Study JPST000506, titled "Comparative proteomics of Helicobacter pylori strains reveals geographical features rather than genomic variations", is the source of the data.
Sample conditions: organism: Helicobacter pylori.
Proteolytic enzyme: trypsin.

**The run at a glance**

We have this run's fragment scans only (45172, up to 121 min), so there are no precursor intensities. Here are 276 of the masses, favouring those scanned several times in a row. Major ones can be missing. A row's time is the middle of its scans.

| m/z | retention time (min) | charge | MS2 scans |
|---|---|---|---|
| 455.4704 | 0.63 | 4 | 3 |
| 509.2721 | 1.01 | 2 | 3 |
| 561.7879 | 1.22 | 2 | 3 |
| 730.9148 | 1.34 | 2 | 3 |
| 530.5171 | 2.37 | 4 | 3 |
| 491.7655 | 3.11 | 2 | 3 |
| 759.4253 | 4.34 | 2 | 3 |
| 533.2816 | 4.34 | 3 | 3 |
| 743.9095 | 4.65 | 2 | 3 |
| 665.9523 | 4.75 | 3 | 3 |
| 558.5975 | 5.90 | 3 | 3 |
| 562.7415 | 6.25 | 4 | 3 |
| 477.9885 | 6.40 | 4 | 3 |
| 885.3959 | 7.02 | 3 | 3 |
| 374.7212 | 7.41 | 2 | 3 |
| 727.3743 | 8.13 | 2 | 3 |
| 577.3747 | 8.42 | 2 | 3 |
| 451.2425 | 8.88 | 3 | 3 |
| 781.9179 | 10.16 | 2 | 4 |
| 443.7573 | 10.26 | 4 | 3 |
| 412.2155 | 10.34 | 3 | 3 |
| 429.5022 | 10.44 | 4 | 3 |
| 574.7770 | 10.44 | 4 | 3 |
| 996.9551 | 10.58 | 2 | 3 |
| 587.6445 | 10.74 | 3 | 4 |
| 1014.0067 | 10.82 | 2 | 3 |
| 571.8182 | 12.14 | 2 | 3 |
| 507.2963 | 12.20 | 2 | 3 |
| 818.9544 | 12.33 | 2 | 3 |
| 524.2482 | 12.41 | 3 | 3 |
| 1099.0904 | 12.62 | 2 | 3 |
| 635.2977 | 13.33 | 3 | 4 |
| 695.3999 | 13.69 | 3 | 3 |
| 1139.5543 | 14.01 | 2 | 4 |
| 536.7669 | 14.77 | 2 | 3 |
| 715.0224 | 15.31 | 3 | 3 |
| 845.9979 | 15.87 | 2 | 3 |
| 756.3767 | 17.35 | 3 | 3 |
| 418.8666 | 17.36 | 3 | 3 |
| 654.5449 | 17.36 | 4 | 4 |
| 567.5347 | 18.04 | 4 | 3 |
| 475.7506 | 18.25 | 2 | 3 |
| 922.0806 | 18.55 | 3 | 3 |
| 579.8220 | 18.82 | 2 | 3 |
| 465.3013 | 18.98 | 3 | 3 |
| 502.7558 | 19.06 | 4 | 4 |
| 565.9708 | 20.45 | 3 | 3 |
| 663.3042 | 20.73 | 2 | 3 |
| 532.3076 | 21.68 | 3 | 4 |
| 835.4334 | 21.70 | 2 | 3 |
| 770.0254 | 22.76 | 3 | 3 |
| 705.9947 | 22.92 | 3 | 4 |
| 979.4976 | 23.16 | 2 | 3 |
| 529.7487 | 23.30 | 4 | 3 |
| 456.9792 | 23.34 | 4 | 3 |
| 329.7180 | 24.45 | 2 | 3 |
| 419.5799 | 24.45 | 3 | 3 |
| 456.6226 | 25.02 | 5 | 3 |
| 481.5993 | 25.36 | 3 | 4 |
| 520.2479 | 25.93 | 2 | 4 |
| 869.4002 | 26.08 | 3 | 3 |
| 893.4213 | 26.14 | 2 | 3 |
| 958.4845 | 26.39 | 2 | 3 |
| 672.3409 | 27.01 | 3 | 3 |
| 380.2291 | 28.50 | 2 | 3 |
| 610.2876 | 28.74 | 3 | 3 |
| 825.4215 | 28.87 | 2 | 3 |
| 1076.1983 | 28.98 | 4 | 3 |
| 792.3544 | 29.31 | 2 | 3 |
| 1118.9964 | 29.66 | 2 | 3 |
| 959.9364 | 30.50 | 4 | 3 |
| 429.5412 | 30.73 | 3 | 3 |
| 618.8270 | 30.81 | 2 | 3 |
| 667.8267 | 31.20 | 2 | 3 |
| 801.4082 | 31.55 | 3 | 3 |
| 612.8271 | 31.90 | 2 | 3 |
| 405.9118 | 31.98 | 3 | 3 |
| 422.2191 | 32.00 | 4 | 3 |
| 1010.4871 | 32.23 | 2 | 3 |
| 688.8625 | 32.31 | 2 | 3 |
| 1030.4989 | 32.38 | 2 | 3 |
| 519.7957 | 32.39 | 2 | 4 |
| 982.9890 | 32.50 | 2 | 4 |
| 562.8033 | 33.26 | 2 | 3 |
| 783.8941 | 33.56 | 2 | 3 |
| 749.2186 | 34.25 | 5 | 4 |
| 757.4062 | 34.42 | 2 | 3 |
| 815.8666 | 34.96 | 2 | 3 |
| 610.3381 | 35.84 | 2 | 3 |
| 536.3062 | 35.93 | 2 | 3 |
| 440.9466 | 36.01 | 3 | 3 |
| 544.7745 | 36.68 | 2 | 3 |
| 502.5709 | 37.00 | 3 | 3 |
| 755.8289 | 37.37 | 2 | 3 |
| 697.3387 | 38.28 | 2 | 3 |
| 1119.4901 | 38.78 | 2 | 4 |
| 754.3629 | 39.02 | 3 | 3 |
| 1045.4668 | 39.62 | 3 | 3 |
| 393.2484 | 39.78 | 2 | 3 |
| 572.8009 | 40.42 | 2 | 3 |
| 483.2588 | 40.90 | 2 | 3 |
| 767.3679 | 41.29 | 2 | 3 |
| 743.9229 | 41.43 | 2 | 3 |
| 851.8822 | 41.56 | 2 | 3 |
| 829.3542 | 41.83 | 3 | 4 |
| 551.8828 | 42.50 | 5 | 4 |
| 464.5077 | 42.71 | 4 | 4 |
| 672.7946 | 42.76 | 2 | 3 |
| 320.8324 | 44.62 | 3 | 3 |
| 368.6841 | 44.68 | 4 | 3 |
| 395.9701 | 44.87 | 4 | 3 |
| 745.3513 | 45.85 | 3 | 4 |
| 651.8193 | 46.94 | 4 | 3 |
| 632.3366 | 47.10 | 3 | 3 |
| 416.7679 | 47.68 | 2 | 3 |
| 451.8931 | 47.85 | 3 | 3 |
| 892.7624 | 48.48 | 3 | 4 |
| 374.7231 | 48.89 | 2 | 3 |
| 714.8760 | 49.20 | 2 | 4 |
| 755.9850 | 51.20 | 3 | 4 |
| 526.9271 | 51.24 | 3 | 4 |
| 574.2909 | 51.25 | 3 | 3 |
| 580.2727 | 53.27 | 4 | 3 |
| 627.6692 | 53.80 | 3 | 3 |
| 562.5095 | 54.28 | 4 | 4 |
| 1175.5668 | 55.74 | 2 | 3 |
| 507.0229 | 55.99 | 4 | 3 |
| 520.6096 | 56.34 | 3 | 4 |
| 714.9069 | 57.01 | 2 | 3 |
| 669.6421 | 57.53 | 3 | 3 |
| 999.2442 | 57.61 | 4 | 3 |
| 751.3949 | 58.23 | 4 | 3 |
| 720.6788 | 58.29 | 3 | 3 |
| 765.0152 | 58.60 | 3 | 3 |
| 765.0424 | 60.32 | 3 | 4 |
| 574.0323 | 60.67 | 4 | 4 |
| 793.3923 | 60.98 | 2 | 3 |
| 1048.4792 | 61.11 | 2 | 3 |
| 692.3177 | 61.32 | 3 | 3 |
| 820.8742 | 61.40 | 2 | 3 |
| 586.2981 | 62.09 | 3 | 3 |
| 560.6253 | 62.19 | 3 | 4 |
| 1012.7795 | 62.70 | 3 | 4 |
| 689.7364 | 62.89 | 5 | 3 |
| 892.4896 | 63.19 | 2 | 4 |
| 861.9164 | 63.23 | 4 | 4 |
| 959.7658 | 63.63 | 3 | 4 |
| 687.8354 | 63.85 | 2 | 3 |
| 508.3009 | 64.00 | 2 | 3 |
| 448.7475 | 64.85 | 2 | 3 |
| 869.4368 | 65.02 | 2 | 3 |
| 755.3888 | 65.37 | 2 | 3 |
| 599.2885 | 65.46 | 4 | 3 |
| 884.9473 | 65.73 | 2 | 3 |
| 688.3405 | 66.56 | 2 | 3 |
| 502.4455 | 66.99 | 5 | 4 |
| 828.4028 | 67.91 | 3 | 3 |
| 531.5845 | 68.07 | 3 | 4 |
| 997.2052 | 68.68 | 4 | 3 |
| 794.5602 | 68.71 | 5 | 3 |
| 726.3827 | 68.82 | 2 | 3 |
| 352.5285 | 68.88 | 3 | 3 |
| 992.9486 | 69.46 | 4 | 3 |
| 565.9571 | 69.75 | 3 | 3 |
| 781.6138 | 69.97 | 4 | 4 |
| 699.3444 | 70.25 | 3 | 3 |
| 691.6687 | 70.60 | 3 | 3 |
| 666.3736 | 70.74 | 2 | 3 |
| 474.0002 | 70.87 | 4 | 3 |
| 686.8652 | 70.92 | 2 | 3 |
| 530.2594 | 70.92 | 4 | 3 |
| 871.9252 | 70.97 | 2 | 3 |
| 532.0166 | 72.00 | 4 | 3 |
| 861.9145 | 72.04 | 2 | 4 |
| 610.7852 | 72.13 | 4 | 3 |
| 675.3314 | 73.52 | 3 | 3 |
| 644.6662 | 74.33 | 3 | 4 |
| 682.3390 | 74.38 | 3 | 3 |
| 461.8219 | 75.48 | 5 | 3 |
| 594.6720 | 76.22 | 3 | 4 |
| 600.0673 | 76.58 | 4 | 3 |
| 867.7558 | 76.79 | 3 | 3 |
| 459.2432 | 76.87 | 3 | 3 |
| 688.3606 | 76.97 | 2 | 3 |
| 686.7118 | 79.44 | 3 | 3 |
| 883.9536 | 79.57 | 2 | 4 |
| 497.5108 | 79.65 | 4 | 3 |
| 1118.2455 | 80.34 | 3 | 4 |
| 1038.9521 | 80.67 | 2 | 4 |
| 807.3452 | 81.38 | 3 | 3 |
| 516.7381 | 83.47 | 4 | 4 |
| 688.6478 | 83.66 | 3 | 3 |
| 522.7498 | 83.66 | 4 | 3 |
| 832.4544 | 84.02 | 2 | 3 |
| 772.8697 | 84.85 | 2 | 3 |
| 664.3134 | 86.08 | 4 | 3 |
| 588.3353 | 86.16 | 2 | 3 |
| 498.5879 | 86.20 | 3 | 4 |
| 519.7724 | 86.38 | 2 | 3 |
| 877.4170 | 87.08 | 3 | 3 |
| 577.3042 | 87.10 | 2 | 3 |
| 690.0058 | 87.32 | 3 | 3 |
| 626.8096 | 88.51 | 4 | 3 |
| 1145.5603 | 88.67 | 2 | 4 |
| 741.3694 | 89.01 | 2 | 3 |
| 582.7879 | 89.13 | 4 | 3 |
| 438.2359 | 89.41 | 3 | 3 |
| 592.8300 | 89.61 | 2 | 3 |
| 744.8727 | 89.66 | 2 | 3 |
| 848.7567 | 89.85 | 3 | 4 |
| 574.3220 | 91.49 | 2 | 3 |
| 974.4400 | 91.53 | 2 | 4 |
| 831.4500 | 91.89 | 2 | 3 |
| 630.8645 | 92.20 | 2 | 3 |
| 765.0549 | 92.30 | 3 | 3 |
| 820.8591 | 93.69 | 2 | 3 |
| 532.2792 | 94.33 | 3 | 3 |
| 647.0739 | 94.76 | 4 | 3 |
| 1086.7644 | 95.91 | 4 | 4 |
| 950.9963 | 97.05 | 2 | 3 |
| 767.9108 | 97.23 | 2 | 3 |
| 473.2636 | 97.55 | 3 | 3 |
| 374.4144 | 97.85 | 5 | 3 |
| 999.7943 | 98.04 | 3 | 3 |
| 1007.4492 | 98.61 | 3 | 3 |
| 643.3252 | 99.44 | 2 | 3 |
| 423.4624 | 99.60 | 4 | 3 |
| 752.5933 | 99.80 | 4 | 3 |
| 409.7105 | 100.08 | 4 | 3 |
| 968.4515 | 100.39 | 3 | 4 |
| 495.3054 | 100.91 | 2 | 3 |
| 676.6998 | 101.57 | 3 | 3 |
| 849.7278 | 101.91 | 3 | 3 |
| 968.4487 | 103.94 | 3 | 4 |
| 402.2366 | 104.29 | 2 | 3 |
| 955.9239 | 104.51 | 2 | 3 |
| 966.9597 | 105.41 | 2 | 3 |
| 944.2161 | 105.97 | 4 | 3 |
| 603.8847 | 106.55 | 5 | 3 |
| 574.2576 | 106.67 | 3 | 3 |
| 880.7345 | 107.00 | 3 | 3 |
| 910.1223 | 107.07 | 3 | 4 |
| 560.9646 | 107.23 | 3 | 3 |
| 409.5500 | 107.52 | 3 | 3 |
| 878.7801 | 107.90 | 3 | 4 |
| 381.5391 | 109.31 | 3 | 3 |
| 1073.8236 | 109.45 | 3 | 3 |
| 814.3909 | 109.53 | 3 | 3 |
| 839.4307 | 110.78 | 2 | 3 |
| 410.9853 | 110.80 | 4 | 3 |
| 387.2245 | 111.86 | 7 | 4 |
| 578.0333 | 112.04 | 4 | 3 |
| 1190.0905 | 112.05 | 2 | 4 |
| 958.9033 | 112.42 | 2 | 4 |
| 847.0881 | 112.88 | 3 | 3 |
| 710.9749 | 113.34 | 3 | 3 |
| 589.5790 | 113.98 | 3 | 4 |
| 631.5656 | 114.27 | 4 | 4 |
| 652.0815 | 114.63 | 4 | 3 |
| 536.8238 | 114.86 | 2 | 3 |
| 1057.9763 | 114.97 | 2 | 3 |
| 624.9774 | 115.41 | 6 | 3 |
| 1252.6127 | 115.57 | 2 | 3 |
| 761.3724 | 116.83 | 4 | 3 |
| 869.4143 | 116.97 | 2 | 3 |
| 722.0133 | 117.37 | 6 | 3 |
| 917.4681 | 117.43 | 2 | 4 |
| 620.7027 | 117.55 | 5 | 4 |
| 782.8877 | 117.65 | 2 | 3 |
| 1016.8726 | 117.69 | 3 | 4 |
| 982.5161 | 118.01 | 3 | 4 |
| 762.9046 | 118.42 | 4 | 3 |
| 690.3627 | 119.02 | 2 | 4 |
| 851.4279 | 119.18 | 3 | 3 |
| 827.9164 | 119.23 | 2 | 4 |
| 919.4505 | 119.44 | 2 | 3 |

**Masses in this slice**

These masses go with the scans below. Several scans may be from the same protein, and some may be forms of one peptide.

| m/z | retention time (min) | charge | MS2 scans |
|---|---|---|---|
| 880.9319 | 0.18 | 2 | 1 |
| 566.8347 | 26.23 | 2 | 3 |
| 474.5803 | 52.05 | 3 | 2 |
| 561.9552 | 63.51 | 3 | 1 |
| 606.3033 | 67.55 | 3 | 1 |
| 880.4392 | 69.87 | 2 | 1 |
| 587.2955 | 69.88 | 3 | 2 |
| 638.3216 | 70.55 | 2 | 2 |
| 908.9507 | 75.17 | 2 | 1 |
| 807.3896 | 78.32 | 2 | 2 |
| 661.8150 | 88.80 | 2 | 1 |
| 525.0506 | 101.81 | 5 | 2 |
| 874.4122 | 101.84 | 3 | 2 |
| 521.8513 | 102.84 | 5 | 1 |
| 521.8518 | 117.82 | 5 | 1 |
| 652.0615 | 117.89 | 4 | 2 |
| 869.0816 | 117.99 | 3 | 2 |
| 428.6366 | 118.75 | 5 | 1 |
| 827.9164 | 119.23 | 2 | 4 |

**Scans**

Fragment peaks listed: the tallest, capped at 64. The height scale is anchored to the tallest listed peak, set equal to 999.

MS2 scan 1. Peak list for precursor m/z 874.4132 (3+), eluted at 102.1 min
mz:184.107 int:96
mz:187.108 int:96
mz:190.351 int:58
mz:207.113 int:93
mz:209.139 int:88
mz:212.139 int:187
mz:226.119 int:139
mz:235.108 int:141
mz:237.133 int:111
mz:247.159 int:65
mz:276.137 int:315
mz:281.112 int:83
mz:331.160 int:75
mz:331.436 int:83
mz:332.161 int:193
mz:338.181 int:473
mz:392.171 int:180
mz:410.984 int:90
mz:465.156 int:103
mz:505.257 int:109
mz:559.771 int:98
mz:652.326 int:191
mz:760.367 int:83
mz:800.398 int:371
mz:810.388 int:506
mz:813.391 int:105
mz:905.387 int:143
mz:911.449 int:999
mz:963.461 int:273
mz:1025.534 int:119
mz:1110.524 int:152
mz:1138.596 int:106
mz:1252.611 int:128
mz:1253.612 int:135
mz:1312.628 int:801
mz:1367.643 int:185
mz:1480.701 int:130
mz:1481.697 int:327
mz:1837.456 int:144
Ions assigned: 392.17 [y3], 505.26 [y4], 652.33 [y5], 810.39 [y7], 911.45 [y8], 1252.61 [y11], 1367.64 [y12], 1480.70 [y13], 276.14 [b2], 905.39 [b7], 212.14 [b2-64], 1253.61 [y11 iso1]
Candidate: M(ox)KTEDFHHVIDNNLTSAFIGC(cam)R
Confidence: fairly confident
Source protein: 3-oxoacyl-[acyl-carrier-protein] reductase (B0X56_05405, A0ABD6QWJ9)

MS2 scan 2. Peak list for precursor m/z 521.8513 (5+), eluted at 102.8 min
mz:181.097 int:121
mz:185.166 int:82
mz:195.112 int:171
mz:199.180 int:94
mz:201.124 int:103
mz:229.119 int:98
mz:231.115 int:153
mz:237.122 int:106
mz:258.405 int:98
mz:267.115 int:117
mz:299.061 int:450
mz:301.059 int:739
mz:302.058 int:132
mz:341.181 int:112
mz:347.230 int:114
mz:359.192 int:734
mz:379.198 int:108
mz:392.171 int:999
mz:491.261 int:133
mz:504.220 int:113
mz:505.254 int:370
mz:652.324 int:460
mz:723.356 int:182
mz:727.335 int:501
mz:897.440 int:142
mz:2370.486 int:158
Compared with scan 1, the neutral mass is about 16.00 Da lighter. The peaks in common include scan 1's y3, y4 and y5.
Ions assigned: 392.17 [y3], 505.25 [y4], 652.32 [y5], 723.36 [y6], 181.10 [b3^2], 341.18 [internal KTE-18], 359.19 [internal KTE]
Candidate: MKTEDFHHVIDNNLTSAFIGC(cam)R
Confidence: tentative
Source protein: 3-oxoacyl-[acyl-carrier-protein] reductase (B0X56_05405, A0ABD6QWJ9), if the peptide is right

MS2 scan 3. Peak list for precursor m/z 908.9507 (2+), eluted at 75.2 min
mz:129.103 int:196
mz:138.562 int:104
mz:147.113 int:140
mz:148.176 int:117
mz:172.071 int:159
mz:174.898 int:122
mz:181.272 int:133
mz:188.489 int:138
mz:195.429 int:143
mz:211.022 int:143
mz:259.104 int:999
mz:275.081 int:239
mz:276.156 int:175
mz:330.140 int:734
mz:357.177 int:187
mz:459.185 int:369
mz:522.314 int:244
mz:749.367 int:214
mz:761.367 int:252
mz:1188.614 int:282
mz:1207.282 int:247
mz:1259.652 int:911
Ions assigned: 147.11 [y1], 276.16 [y2], 761.37 [y6], 1188.61 [y10], 1259.65 [y11], 259.10 [b2], 330.14 [b3], 459.19 [b4], 129.10 [y1-18], 357.18 [internal NEL]
Candidate: (cam)-SNAEVADALKNELEEK
Confidence: leaning
Source protein: 3-oxoacyl-[acyl-carrier-protein] reductase (B0X56_05405, A0ABD6QWJ9), if the peptide is right

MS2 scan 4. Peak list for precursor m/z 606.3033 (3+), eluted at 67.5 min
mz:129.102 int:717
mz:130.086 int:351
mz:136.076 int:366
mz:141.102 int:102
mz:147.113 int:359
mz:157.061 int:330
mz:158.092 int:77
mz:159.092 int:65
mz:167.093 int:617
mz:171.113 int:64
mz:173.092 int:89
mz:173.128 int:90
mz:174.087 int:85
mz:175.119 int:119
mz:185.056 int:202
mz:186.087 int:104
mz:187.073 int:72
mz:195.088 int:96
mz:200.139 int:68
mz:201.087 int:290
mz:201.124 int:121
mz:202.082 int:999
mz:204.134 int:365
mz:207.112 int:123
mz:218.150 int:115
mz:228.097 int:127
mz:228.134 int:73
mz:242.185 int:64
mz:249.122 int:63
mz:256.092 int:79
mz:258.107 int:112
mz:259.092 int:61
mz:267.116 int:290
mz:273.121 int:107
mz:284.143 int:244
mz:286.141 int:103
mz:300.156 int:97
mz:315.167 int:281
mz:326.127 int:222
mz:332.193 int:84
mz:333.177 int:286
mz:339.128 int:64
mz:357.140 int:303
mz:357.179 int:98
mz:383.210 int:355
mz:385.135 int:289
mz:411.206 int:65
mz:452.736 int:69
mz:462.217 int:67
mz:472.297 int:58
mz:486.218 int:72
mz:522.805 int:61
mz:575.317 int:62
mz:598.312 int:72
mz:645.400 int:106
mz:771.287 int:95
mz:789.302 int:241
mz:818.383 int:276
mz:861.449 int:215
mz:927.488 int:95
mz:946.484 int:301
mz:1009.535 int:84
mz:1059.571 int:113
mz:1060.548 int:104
Ions assigned: 147.11 [y1], 333.18 [y2], 167.09 [y2^2], 462.22 [y3], 818.38 [y6], 946.48 [y7], 1059.57 [y8], 202.08 [b2], 273.12 [b3], 129.10 [y1-18], 130.09 [y1-17], 315.17 [y2-18], 185.06 [b2-17], 256.09 [b3-17], 385.14 [b4-17], 174.09 [a2], 258.11 [internal ADA], 286.14 [internal VAD], 300.16 [internal AEV], 357.18 [internal NEL], 486.22 [internal NELE]
Candidate: SNAEVADALKNELEE(cam)K
Confidence: leaning
Source protein: 3-oxoacyl-[acyl-carrier-protein] reductase (B0X56_05405, A0ABD6QWJ9), if the peptide is right

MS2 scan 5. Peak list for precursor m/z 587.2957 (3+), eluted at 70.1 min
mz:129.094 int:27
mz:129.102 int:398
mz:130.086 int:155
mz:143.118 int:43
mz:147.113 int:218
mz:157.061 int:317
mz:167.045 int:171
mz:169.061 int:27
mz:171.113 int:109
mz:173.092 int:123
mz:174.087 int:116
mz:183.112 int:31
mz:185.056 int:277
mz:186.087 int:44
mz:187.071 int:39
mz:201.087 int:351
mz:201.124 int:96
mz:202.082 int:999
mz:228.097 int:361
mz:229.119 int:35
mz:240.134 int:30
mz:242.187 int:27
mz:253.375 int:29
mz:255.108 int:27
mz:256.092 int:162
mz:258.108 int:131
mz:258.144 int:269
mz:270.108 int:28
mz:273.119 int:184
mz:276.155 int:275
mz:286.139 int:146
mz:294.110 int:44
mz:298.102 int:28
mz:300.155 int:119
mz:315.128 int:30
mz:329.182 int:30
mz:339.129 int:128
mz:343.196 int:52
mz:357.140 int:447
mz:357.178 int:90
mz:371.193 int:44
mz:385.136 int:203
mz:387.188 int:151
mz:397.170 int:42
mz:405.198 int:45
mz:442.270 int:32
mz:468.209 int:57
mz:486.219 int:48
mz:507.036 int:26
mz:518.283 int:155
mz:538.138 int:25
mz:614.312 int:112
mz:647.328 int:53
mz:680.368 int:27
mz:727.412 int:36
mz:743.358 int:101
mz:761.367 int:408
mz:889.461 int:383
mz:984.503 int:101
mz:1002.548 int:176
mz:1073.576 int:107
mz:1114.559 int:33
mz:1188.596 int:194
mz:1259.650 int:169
Ions assigned: 147.11 [y1], 276.16 [y2], 405.20 [y3], 518.28 [y4], 647.33 [y5], 761.37 [y6], 889.46 [y7], 1002.55 [y8], 1073.58 [y9], 1259.65 [y11], 202.08 [b2], 273.12 [b3], 129.10 [y1-18], 130.09 [y1-17], 258.14 [y2-18], 387.19 [y3-18], 743.36 [y6-18], 185.06 [b2-17], 255.11 [b3-18], 256.09 [b3-17], 385.14 [b4-17], 174.09 [a2], 143.12 [internal VA-28], 171.11 [internal VA], 173.09 [internal AE-28], 186.09 [internal NA], 187.07 [internal AD], 201.09 [internal AE], 201.12 [internal EV-28], 229.12 [internal EV], 242.19 [internal LK], 258.11 [internal ADA], 286.14 [internal VAD], 300.16 [internal AEV], 315.13 [internal NAE], 357.18 [internal NEL], 371.19 [internal AEVA], 486.22 [internal NELE]
Candidate: SNAEVADALKNELEEK
Confidence: confident
Source protein: 3-oxoacyl-[acyl-carrier-protein] reductase (B0X56_05405, A0ABD6QWJ9)

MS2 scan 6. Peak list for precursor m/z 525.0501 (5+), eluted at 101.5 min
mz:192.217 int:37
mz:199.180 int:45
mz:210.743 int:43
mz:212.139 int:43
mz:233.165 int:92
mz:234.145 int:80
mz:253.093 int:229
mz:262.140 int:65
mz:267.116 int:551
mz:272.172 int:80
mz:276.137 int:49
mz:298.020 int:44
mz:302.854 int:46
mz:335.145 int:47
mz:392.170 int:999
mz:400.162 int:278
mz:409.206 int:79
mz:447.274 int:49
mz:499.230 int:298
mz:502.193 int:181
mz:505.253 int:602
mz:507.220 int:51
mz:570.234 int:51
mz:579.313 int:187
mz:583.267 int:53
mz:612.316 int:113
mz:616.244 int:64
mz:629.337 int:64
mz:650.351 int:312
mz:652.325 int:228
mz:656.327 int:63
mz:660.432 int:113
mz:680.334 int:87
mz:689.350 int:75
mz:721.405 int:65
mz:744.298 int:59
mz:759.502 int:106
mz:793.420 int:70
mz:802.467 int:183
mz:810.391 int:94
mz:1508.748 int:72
Same neutral mass as scan 1, in a different charge state. Recurring here: that scan's b2, y3, y4, y5 and y7.
Ions assigned: 335.15 [y2], 392.17 [y3], 505.25 [y4], 652.33 [y5], 810.39 [y7], 276.14 [b2], 212.14 [b2-64], 400.16 [internal DFH]
Candidate: M(ox)KTEDFHHVIDNNLTSAFIGC(cam)R
Confidence: fairly confident
Source protein: 3-oxoacyl-[acyl-carrier-protein] reductase (B0X56_05405, A0ABD6QWJ9)

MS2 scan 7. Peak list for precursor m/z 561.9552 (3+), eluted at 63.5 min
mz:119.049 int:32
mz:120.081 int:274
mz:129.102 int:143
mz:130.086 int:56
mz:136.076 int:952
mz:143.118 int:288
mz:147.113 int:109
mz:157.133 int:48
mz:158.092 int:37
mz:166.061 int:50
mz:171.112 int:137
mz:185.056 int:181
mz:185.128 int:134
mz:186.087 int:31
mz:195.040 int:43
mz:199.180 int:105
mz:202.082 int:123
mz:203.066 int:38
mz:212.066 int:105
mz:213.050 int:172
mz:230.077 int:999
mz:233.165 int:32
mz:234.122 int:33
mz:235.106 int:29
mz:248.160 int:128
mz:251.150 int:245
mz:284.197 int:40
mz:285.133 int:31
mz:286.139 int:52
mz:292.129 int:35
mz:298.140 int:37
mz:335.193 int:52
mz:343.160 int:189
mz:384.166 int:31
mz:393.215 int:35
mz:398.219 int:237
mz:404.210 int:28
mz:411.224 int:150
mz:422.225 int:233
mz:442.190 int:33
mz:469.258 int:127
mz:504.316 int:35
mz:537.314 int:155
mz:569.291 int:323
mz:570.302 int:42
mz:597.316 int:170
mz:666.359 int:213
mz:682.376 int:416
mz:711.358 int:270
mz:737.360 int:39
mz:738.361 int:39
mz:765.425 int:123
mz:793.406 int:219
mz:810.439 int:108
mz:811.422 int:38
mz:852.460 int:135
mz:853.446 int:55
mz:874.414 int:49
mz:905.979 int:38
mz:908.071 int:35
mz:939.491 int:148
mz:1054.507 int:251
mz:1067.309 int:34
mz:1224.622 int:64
Ions assigned: 147.11 [y1], 248.16 [y2], 335.19 [y3], 422.23 [y4], 569.29 [y5], 682.38 [y6], 810.44 [y7], 251.15 [b2], 398.22 [b3], 469.26 [b4], 597.32 [b5], 711.36 [b6], 874.41 [b7], 129.10 [y1-18], 130.09 [y1-17], 404.21 [y4-18], 793.41 [y7-17], 235.11 [internal FS], 285.13 [internal HF], 292.13 [internal YQ], 120.08 [imm F], 136.08 [imm Y]
Candidate: IHFAQNYQLFSSTK
Confidence: confident
Source protein: a variant or close relative of Type III pantothenate kinase (coaX, A0ABD7CDD8)
Another precursor seems to contribute: DNLIAVDSSVESFRK, charge 3, m/z 560.63; its peaks: 230.08 [b2], 343.16 [b3], 537.31 [y4], 666.36 [y5], 765.43 [y6], 852.46 [y7], 939.49 [y8], 1224.62 [y11]

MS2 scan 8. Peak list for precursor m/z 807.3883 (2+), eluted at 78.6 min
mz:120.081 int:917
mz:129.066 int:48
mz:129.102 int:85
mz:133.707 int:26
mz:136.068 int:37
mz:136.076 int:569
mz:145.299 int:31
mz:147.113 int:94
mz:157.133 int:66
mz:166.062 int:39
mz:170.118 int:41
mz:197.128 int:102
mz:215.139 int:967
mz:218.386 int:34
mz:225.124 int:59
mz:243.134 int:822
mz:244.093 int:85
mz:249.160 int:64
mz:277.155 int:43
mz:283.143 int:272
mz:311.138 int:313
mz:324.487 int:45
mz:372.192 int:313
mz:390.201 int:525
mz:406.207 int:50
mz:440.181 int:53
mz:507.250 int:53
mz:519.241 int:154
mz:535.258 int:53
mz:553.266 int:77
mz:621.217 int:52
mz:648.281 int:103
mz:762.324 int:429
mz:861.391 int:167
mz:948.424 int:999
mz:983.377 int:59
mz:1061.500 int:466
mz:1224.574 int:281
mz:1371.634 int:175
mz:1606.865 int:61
Ions assigned: 147.11 [y1], 519.24 [y4], 648.28 [y5], 762.32 [y6], 861.39 [y7], 948.42 [y8], 1061.50 [y9], 1371.63 [y11], 243.13 [b2], 390.20 [b3], 553.27 [b4], 1224.57 [b10], 129.10 [y1-18], 225.12 [b2-18], 372.19 [b3-18], 535.26 [b4-18], 215.14 [a2], 244.09 [internal NE], 249.16 [internal YI-28], 277.16 [internal YI], 283.14 [internal FY-28], 311.14 [internal FY], 120.08 [imm F], 136.08 [imm Y]
Candidate: EIFYISVNEENEK
Confidence: confident
Source protein: Type III pantothenate kinase (coaX, A0ABD7CDD8)

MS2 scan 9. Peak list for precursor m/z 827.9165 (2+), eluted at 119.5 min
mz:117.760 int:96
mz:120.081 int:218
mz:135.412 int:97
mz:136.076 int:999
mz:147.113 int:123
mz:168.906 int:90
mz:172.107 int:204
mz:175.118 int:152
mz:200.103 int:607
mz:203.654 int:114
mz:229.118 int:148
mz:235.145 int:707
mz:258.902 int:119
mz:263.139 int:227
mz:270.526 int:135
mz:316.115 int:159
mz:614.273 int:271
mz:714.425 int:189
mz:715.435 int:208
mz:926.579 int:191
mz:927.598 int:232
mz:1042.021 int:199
Ions assigned: no assignments
Candidate: unassigned

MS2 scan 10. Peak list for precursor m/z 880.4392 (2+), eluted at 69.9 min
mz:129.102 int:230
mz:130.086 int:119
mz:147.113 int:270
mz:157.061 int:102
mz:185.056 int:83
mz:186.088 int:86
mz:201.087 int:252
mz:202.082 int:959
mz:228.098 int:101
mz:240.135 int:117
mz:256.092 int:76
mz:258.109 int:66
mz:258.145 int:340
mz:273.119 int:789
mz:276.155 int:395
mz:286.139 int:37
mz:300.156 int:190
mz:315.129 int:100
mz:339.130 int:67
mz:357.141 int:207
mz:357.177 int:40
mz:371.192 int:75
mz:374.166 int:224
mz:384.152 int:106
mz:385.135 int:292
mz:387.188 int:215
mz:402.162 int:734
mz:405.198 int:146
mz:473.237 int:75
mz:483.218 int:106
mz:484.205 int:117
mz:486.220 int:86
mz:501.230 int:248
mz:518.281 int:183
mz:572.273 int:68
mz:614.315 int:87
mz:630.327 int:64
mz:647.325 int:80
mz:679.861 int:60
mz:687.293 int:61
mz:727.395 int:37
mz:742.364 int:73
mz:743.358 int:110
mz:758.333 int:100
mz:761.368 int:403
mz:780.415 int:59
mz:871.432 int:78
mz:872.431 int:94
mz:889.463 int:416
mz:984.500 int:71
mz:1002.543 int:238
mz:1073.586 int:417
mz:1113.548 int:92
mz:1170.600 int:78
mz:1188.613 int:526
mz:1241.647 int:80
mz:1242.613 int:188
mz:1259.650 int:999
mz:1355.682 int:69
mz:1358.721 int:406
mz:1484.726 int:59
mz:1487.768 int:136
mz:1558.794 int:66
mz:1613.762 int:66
The same neutral mass as scan 5, in a different charge state and at about the same time. The peaks in common include scan 5's y3, y4, y5, y6, y7, y8, y9 and y11.
Ions assigned: 147.11 [y1], 276.16 [y2], 405.20 [y3], 518.28 [y4], 647.33 [y5], 761.37 [y6], 889.46 [y7], 1002.54 [y8], 1073.59 [y9], 1188.61 [y10], 1259.65 [y11], 630.33 [y11^2], 1358.72 [y12], 679.86 [y12^2], 1487.77 [y13], 1558.79 [y14], 202.08 [b2], 273.12 [b3], 402.16 [b4], 501.23 [b5], 572.27 [b6], 687.29 [b7], 758.33 [b8], 1113.55 [b11], 1355.68 [b13], 1484.73 [b14], 1613.76 [b15], 129.10 [y1-18], 130.09 [y1-17], 258.15 [y2-18], 387.19 [y3-18], 743.36 [y6-18], 872.43 [y7-17], 1170.60 [y10-18], 1241.65 [y11-18], 185.06 [b2-17], 256.09 [b3-17], 384.15 [b4-18], 385.14 [b4-17], 483.22 [b5-18], 484.21 [b5-17], 374.17 [a4], 473.24 [a5], 186.09 [internal NA], 201.09 [internal AE], 258.11 [internal ADA], 286.14 [internal VAD], 300.16 [internal AEV], 315.13 [internal NAE], 357.18 [internal NEL], 371.19 [internal AEVA], 486.22 [internal NELE]
Candidate: SNAEVADALKNELEEK
Confidence: confident
Source protein: 3-oxoacyl-[acyl-carrier-protein] reductase (B0X56_05405, A0ABD6QWJ9)

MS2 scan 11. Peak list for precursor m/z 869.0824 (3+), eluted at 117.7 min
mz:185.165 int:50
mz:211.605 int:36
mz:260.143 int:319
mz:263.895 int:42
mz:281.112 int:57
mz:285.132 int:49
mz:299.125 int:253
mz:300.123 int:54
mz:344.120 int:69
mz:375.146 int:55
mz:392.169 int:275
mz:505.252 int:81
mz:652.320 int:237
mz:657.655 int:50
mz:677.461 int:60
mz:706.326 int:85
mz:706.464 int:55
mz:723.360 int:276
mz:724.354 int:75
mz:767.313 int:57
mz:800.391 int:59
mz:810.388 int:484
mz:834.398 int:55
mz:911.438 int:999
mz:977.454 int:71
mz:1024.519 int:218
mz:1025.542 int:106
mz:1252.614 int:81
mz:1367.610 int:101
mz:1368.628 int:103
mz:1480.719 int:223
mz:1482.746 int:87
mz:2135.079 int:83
Relative to scan 6, the neutral mass is about 15.99 Da lighter. Recurring here: scan 6's y3, y4, y5 and y7. Moved by the same mass: scan 6's b2 to 260.14.
Ions assigned: 392.17 [y3], 505.25 [y4], 652.32 [y5], 723.36 [y6], 810.39 [y7], 911.44 [y8], 1024.52 [y9], 1252.61 [y11], 1480.72 [y13], 260.14 [b2], 977.45 [b17^2], 375.15 [y3-17], 706.33 [y6-17], 285.13 [internal FH], 344.12 [internal DNN]
Candidate: MKTEDFHHVIDNNLTSAFIGC(cam)R
Confidence: confident
Source protein: 3-oxoacyl-[acyl-carrier-protein] reductase (B0X56_05405, A0ABD6QWJ9)

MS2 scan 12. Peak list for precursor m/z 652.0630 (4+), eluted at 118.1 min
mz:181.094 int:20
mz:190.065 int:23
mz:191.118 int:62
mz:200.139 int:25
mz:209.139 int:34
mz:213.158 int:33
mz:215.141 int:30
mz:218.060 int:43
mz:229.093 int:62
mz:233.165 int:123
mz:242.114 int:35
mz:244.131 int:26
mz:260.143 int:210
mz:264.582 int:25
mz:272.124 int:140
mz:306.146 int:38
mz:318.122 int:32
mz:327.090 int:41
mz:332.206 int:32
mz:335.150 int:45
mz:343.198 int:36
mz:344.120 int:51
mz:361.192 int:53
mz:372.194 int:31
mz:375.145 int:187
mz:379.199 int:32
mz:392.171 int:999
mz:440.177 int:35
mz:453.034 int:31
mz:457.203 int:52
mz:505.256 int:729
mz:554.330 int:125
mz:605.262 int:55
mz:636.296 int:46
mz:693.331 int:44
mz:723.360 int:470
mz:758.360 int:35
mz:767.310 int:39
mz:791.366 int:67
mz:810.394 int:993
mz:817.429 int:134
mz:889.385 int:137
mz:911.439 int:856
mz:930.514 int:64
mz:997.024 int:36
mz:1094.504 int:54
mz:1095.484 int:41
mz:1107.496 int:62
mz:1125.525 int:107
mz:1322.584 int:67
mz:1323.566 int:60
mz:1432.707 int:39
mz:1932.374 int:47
The same neutral mass as scan 11, in a different charge state and at about the same time. Recurring here: that scan's b2, y3, y4, y6, y7 and y8.
Ions assigned: 335.15 [y2], 392.17 [y3], 505.26 [y4], 723.36 [y6], 810.39 [y7], 911.44 [y8], 260.14 [b2], 361.19 [b3], 605.26 [b5], 889.39 [b7], 1125.53 [b9], 791.37 [b13^2], 318.12 [y2-17], 375.15 [y3-17], 1107.50 [b9-18], 190.07 [internal GC(cam)-28], 213.16 [internal VI], 215.14 [internal LT], 218.06 [internal GC(cam)], 229.09 [internal NN], 306.15 [internal SAF], 344.12 [internal DNN], 457.20 [internal IDNN]
Candidate: MKTEDFHHVIDNNLTSAFIGC(cam)R
Confidence: confident
Source protein: 3-oxoacyl-[acyl-carrier-protein] reductase (B0X56_05405, A0ABD6QWJ9)

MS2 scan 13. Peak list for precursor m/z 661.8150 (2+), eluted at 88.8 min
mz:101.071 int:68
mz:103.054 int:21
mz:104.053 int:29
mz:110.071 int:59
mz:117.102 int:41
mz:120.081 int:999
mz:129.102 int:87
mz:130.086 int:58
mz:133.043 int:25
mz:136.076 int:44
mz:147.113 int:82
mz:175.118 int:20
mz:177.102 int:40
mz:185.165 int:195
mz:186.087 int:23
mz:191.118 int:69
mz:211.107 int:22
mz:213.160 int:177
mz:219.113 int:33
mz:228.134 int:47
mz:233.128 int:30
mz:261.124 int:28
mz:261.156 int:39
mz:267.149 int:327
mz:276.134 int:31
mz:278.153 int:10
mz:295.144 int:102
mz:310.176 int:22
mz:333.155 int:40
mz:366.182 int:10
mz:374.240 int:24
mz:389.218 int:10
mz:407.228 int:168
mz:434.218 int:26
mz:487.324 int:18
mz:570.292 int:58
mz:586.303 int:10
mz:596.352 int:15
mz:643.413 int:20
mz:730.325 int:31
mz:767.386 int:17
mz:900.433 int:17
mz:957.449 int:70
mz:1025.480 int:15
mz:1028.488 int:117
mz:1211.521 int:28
Ions assigned: 147.11 [y1], 310.18 [y2], 407.23 [y3], 570.29 [y4], 730.33 [y5], 900.43 [y7], 957.45 [y8], 1028.49 [y9], 295.14 [b2], 366.18 [b3], 129.10 [y1-18], 130.09 [y1-17], 389.22 [y3-18], 267.15 [a2], 186.09 [internal AGG], 191.12 [internal FA-28], 219.11 [internal FA], 228.13 [internal GGL], 233.13 [internal YP-28], 261.12 [internal YP], 276.13 [internal FAG], 333.16 [internal FAGG], 120.08 [imm F], 133.04 [imm C(cam)], 136.08 [imm Y]
Candidate: FFAGGLC(cam)YPYK
Confidence: confident
Source protein: Putative type I restriction-modification system specificity subunit S (hsdS4/5, D2KHV5)

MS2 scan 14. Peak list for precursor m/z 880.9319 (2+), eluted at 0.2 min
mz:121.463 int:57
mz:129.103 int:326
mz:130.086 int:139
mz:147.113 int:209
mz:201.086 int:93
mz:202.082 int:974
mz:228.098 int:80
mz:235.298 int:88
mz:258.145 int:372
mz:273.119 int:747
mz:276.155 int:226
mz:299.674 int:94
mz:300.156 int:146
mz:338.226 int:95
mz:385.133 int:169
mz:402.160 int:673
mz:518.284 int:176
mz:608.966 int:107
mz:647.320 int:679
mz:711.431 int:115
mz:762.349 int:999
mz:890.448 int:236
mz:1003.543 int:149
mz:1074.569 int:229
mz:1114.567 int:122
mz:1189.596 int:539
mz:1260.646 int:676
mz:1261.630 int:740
Relative to scan 5, this peptide measures about 0.98 Da heavier. Shared peaks include scan 5's b2, b3, y1, y2, y4 and y5. Moved by the same mass: that scan's y6 to 762.35, y7 to 890.45, y8 to 1003.54, y9 to 1074.57, y11 to 1260.65.
Ions assigned: 147.11 [y1], 276.16 [y2], 518.28 [y4], 647.32 [y5], 762.35 [y6], 890.45 [y7], 1003.54 [y8], 1074.57 [y9], 1189.60 [y10], 1260.65 [y11], 202.08 [b2], 273.12 [b3], 402.16 [b4], 129.10 [y1-18], 130.09 [y1-17], 258.15 [y2-18], 385.13 [b4-17], 201.09 [internal AE], 300.16 [internal AEV]
Candidate: SNAEVADALKN(deam)ELEEK
Confidence: confident
Source protein: 3-oxoacyl-[acyl-carrier-protein] reductase (B0X56_05405, A0ABD6QWJ9)

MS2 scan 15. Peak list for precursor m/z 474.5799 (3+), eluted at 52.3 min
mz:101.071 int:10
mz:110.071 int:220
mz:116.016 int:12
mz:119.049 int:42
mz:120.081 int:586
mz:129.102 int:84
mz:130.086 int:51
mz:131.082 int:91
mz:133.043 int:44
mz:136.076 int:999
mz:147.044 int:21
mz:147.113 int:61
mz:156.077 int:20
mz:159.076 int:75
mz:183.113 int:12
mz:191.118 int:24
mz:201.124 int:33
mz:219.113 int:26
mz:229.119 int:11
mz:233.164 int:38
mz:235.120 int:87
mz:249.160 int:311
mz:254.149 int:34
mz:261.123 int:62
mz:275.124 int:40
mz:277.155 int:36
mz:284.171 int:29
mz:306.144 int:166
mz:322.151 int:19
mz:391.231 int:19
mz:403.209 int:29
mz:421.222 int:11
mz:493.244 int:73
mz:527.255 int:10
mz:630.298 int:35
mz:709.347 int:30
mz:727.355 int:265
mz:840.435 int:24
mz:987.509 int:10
Ions assigned: 147.11 [y1], 493.24 [y4], 630.30 [y5], 727.36 [y6], 840.44 [y7], 987.51 [y8], 277.16 [b2], 129.10 [y1-18], 130.09 [y1-17], 709.35 [y6-18], 249.16 [a2], 131.08 [internal SA-28], 159.08 [internal SA], 183.11 [internal LS-18], 191.12 [internal AF-28], 201.12 [internal LS], 219.11 [internal AF], 235.12 [internal PH], 306.14 [internal SAF], 322.15 [internal PHS], 421.22 [internal PHSV], 110.07 [imm H], 120.08 [imm F], 133.04 [imm C(cam)], 136.08 [imm Y]
Candidate: YLSAFLPHSVC(cam)K
Confidence: confident
Source protein: Type III pantothenate kinase (coaX, A0ABD7CDD8)

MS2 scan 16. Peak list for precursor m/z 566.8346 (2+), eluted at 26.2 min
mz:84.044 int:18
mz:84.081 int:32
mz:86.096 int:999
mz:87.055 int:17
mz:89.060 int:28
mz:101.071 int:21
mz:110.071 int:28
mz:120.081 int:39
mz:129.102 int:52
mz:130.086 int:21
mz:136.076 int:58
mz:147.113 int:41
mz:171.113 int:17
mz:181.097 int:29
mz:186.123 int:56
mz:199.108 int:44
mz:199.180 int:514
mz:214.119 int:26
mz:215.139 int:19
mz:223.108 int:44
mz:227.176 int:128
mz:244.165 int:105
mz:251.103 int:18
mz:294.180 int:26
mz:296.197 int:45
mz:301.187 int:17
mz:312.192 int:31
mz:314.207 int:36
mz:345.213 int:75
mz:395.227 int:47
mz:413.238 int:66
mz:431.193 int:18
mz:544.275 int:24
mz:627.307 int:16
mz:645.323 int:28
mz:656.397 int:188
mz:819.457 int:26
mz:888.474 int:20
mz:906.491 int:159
Ions assigned: 147.11 [y1], 244.17 [y2], 345.21 [y3], 656.40 [y6], 819.46 [y7], 906.49 [y8], 227.18 [b2], 314.21 [b3], 129.10 [y1-18], 130.09 [y1-17], 888.47 [y8-18], 296.20 [b3-18], 199.18 [a2], 171.11 [internal PT-28], 181.10 [internal PT-18], 199.11 [internal PT], 215.14 [internal TI], 223.11 [internal SY-28], 251.10 [internal SY], 294.18 [internal PTI-18], 312.19 [internal PTI], 413.24 [internal PTIT], 84.08 [imm K-17], 86.10 [imm L/I], 136.08 [imm Y]
Candidate: LISYPTITPK
Confidence: confident
Source protein: Succinyl-diaminopimelate desuccinylase (dapE, O25002)

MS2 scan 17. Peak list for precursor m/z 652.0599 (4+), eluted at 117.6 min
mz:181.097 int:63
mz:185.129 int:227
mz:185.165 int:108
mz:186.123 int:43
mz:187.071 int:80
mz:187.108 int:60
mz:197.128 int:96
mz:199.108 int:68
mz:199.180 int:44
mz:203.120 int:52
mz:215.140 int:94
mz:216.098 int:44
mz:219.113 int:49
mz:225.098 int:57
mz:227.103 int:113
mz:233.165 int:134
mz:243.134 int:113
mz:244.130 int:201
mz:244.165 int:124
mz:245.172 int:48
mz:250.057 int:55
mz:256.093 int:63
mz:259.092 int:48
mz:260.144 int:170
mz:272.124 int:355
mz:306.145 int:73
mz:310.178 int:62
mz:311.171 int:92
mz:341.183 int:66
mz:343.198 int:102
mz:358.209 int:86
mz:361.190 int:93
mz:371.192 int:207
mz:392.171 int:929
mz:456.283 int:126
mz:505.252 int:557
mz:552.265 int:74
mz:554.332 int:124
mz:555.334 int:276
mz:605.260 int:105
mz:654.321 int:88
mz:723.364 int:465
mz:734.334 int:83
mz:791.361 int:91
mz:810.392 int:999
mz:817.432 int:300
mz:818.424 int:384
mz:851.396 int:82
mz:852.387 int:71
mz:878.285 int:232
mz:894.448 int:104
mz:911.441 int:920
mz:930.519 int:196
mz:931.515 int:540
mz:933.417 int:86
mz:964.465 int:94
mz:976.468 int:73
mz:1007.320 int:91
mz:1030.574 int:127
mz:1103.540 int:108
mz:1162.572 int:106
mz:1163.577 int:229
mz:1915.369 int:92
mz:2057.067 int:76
The same precursor as scan 12. The peaks in common include that scan's b3, b5, b13^2, y3, y4, y6, y7 and y8.
Ions assigned: 392.17 [y3], 505.25 [y4], 723.36 [y6], 810.39 [y7], 911.44 [y8], 260.14 [b2], 361.19 [b3], 181.10 [b3^2], 605.26 [b5], 734.33 [b12^2], 791.36 [b13^2], 933.42 [b16-17^2], 197.13 [internal LT-18], 215.14 [internal LT], 219.11 [internal AF], 306.15 [internal SAF]
Candidate: MKTEDFHHVIDNNLTSAFIGC(cam)R
Confidence: fairly confident
Source protein: 3-oxoacyl-[acyl-carrier-protein] reductase (B0X56_05405, A0ABD6QWJ9)

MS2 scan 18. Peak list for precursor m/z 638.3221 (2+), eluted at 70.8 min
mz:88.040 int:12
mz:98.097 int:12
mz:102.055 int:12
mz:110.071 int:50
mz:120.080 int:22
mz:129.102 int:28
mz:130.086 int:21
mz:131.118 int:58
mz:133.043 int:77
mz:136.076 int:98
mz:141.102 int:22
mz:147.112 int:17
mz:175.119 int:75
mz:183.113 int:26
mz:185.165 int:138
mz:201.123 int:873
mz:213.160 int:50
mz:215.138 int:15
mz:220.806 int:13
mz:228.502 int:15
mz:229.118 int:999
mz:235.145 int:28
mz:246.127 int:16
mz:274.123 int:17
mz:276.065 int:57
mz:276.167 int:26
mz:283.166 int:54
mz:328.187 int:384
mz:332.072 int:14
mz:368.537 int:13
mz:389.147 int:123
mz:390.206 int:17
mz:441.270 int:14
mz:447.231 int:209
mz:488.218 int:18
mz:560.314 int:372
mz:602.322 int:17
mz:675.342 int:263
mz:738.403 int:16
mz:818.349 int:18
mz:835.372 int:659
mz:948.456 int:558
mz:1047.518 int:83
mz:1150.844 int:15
Ions assigned: 175.12 [y1], 276.17 [y2], 390.21 [y3], 447.23 [y4], 560.31 [y5], 675.34 [y6], 835.37 [y7], 948.46 [y8], 1047.52 [y9], 229.12 [b2], 328.19 [b3], 441.27 [b4], 818.35 [y7-17], 88.04 [a1], 201.12 [a2], 185.17 [internal LV-28], 213.16 [internal LV], 246.13 [internal LC(cam)-28], 274.12 [internal LC(cam)], 276.07 [internal C(cam)D], 389.15 [internal LC(cam)D], 488.22 [internal VLC(cam)D], 133.04 [imm C(cam)]
Candidate: N(deam)LVLC(cam)DIGNTR
Confidence: confident
Source protein: Type III pantothenate kinase (coaX, A0ABD7CDD8)

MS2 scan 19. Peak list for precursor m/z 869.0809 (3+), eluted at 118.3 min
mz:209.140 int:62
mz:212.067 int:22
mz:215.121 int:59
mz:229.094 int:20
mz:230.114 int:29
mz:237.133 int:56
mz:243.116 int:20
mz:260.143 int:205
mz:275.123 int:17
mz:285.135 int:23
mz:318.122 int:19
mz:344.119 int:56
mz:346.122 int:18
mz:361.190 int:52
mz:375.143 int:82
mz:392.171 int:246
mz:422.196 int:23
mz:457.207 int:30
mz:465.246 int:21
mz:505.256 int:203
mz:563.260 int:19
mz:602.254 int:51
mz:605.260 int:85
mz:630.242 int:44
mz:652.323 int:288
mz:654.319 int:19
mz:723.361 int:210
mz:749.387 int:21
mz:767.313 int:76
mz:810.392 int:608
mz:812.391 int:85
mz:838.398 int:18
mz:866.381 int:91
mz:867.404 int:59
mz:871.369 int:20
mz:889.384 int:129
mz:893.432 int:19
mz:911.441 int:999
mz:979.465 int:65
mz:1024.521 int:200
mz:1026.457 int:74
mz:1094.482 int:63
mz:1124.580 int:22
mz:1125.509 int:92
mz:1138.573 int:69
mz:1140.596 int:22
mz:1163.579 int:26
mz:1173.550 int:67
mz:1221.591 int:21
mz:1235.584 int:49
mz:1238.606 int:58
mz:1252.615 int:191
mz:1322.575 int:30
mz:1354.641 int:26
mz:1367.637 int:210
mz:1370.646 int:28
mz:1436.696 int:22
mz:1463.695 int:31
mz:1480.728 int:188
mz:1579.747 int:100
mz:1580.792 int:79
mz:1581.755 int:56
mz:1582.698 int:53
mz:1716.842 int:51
Same neutral mass as scan 12, at another charge and at about the same time. Shared peaks include that scan's b5, b7, b9, y3, y4, y6, y7 and y8.
Ions assigned: 392.17 [y3], 505.26 [y4], 652.32 [y5], 723.36 [y6], 810.39 [y7], 911.44 [y8], 1024.52 [y9], 1138.57 [y10], 1252.62 [y11], 1367.64 [y12], 1480.73 [y13], 1716.84 [y15], 1173.55 [y20^2], 260.14 [b2], 361.19 [b3], 605.26 [b5], 889.38 [b7], 1125.51 [b9], 563.26 [b9^2], 1238.61 [b10], 318.12 [y2-17], 375.14 [y3-17], 893.43 [y8-18], 1235.58 [y11-17], 1463.70 [y13-17], 243.12 [b2-17], 871.37 [b7-18], 209.14 [internal HV-28], 229.09 [internal NN], 237.13 [internal HV], 275.12 [internal HH], 285.14 [internal FH], 344.12 [internal DNN], 346.12 [internal TED], 422.20 [internal FHH], 457.21 [internal IDNN], 465.25 [internal HVID]
Candidate: MKTEDFHHVIDNNLTSAFIGC(cam)R
Confidence: confident
Source protein: 3-oxoacyl-[acyl-carrier-protein] reductase (B0X56_05405, A0ABD6QWJ9)

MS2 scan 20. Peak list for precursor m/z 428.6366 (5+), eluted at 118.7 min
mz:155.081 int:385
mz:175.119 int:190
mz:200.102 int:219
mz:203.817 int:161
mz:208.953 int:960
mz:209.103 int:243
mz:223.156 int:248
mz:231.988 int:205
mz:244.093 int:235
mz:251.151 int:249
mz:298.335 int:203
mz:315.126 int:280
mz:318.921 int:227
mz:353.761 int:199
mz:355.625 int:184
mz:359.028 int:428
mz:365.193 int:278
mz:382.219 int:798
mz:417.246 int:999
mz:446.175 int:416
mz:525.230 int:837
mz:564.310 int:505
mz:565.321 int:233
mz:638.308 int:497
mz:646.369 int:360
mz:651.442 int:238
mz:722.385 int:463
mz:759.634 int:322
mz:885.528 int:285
Ions assigned: 646.37 [y5], 251.15 [b2], 365.19 [b4], 525.23 [b5], 638.31 [b6], 223.16 [a2]
Candidate: HLGGC(cam)ILPGLAQYIHAYKK
Confidence: fairly confident
Source protein: Type III pantothenate kinase (coaX, A0ABD7CDD8)

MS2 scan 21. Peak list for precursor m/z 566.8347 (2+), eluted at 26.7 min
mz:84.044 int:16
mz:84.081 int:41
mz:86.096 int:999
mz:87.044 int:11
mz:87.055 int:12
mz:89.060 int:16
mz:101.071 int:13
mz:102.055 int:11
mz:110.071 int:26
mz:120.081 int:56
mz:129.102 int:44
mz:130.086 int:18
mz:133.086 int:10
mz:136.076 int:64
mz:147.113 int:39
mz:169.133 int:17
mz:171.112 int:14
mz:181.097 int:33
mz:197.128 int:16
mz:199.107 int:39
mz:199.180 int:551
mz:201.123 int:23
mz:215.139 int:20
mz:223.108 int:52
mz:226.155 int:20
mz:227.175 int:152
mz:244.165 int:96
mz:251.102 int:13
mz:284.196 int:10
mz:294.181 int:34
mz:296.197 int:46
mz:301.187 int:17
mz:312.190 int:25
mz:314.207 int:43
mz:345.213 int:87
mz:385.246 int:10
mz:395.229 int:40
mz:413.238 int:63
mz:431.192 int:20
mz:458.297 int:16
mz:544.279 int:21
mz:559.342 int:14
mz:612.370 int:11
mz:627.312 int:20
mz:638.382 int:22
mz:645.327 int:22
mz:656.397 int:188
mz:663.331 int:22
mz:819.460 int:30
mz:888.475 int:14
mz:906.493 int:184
Same precursor as scan 16. Shared peaks include scan 16's b2, b3, y1, y2, y3, y6, y7 and y8.
Ions assigned: 147.11 [y1], 244.17 [y2], 345.21 [y3], 458.30 [y4], 559.34 [y5], 656.40 [y6], 819.46 [y7], 906.49 [y8], 227.18 [b2], 314.21 [b3], 129.10 [y1-18], 130.09 [y1-17], 226.16 [y2-18], 638.38 [y6-18], 888.48 [y8-18], 296.20 [b3-18], 199.18 [a2], 171.11 [internal PT-28], 181.10 [internal PT-18], 197.13 [internal TI-18], 199.11 [internal PT], 201.12 [internal IS], 215.14 [internal TI], 223.11 [internal SY-28], 251.10 [internal SY], 294.18 [internal PTI-18], 312.19 [internal PTI], 413.24 [internal PTIT], 84.08 [imm K-17], 86.10 [imm L/I], 136.08 [imm Y]
Candidate: LISYPTITPK
Confidence: confident
Source protein: Succinyl-diaminopimelate desuccinylase (dapE, O25002)

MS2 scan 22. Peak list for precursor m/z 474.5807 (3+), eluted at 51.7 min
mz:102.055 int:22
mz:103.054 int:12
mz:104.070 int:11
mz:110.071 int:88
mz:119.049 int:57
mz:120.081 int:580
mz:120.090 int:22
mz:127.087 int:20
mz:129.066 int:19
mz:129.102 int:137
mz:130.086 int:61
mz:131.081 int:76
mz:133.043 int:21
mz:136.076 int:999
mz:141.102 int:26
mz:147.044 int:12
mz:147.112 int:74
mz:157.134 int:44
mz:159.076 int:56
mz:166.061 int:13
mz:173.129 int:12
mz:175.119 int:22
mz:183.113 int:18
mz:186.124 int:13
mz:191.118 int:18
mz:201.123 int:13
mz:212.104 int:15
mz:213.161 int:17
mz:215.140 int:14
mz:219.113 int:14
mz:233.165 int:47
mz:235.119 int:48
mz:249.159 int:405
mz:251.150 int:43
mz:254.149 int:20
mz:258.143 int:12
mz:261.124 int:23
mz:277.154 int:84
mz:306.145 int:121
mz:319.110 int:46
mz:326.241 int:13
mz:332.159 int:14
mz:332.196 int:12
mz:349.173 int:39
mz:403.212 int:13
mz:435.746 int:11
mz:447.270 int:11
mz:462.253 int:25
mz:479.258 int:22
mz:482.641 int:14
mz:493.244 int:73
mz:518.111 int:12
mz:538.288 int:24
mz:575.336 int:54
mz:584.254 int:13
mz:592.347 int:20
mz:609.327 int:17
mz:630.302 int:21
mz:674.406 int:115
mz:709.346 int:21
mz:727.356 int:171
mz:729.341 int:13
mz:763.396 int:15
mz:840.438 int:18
The same precursor as scan 15. The peaks in common include scan 15's b2, y1, y4, y5, y6 and y7.
Ions assigned: 147.11 [y1], 493.24 [y4], 630.30 [y5], 727.36 [y6], 840.44 [y7], 277.15 [b2], 129.10 [y1-18], 130.09 [y1-17], 709.35 [y6-18], 249.16 [a2], 131.08 [internal SA-28], 159.08 [internal SA], 173.13 [internal LS-28], 183.11 [internal LS-18], 191.12 [internal AF-28], 201.12 [internal LS], 219.11 [internal AF], 235.12 [internal PH], 306.15 [internal SAF], 332.20 [internal AFL], 110.07 [imm H], 120.08 [imm F], 133.04 [imm C(cam)], 136.08 [imm Y]
Candidate: YLSAFLPHSVC(cam)K
Confidence: confident
Source protein: Type III pantothenate kinase (coaX, A0ABD7CDD8)

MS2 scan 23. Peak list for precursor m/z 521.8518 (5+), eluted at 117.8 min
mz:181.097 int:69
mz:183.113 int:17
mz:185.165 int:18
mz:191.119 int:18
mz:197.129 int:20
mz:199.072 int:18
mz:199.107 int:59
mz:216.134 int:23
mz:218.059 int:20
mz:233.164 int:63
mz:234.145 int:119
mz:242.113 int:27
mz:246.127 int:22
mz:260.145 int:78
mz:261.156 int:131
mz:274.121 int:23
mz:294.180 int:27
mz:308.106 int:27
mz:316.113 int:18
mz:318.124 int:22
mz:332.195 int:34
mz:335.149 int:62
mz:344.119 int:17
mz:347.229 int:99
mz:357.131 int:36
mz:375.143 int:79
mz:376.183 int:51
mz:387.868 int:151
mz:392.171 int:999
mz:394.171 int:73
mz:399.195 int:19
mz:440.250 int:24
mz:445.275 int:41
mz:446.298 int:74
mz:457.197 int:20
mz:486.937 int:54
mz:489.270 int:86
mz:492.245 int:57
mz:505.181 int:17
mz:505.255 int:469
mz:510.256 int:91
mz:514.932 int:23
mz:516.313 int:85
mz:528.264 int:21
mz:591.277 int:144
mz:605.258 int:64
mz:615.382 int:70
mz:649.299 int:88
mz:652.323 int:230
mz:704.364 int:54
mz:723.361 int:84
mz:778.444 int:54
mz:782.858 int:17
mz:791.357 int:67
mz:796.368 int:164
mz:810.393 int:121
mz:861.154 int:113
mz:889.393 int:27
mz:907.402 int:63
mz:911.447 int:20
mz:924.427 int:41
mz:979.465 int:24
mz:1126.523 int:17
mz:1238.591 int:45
Same neutral mass as scan 12, in a different charge state and at about the same time. Shared peaks include scan 12's b7, b13^2, y2, y3, y4, y6, y7 and y8.
Ions assigned: 335.15 [y2], 392.17 [y3], 505.26 [y4], 652.32 [y5], 723.36 [y6], 810.39 [y7], 911.45 [y8], 260.15 [b2], 181.10 [b3^2], 605.26 [b5], 889.39 [b7], 1238.59 [b10], 791.36 [b13^2], 318.12 [y2-17], 375.14 [y3-17], 218.06 [internal GC(cam)], 332.20 [internal AFI], 344.12 [internal DNN]
Candidate: MKTEDFHHVIDNNLTSAFIGC(cam)R
Confidence: confident
Source protein: 3-oxoacyl-[acyl-carrier-protein] reductase (B0X56_05405, A0ABD6QWJ9)

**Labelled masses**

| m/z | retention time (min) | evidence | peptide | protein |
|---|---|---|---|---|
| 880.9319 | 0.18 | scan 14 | SNAEVADALKN(deam)ELEEK | 3-oxoacyl-[acyl-carrier-protein] reductase (A0ABD6QWJ9) |
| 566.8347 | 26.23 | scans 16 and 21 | LISYPTITPK | dapE |
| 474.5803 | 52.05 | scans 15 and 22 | YLSAFLPHSVC(cam)K | coaX |
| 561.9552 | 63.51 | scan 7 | IHFAQNYQLFSSTK | a variant or close relative of coaX |
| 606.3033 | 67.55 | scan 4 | SNAEVADALKNELEE(cam)K (uncertain) | 3-oxoacyl-[acyl-carrier-protein] reductase (A0ABD6QWJ9), if the peptide is right |
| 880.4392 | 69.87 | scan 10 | SNAEVADALKNELEEK | 3-oxoacyl-[acyl-carrier-protein] reductase (A0ABD6QWJ9) |
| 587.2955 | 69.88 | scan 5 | SNAEVADALKNELEEK | 3-oxoacyl-[acyl-carrier-protein] reductase (A0ABD6QWJ9) |
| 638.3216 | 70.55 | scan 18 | N(deam)LVLC(cam)DIGNTR | coaX |
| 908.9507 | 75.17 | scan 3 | (cam)-SNAEVADALKNELEEK (uncertain) | 3-oxoacyl-[acyl-carrier-protein] reductase (A0ABD6QWJ9), if the peptide is right |
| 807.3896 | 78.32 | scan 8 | EIFYISVNEENEK | coaX |
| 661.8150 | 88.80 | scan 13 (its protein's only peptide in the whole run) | FFAGGLC(cam)YPYK | hsdS4/5 (rests on one peptide) |
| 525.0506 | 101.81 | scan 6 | M(ox)KTEDFHHVIDNNLTSAFIGC(cam)R | 3-oxoacyl-[acyl-carrier-protein] reductase (A0ABD6QWJ9) |
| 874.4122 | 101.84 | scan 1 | M(ox)KTEDFHHVIDNNLTSAFIGC(cam)R | 3-oxoacyl-[acyl-carrier-protein] reductase (A0ABD6QWJ9) |
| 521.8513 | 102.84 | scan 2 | MKTEDFHHVIDNNLTSAFIGC(cam)R (uncertain) | 3-oxoacyl-[acyl-carrier-protein] reductase (A0ABD6QWJ9), if the peptide is right |
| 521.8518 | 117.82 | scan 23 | MKTEDFHHVIDNNLTSAFIGC(cam)R | 3-oxoacyl-[acyl-carrier-protein] reductase (A0ABD6QWJ9) |
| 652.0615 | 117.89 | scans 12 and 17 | MKTEDFHHVIDNNLTSAFIGC(cam)R | 3-oxoacyl-[acyl-carrier-protein] reductase (A0ABD6QWJ9) |
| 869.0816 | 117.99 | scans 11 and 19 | MKTEDFHHVIDNNLTSAFIGC(cam)R | 3-oxoacyl-[acyl-carrier-protein] reductase (A0ABD6QWJ9) |
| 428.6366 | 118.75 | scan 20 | HLGGC(cam)ILPGLAQYIHAYKK | coaX |
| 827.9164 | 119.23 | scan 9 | unknown | - |

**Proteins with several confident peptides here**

- Scans 1, 5, 6, 10, 11, 12, 14, 17, 19 and 23: 2 peptides of 3-oxoacyl-[acyl-carrier-protein] reductase (B0X56_05405, A0ABD6QWJ9). These scans cover residues 38-53 and 102-123 of its 247 residues. Scans 2, 3 and 4 may belong here too.
- Scans 7, 8, 15, 18, 20 and 22: 5 peptides of Type III pantothenate kinase (coaX, A0ABD7CDD8) or of its close relatives.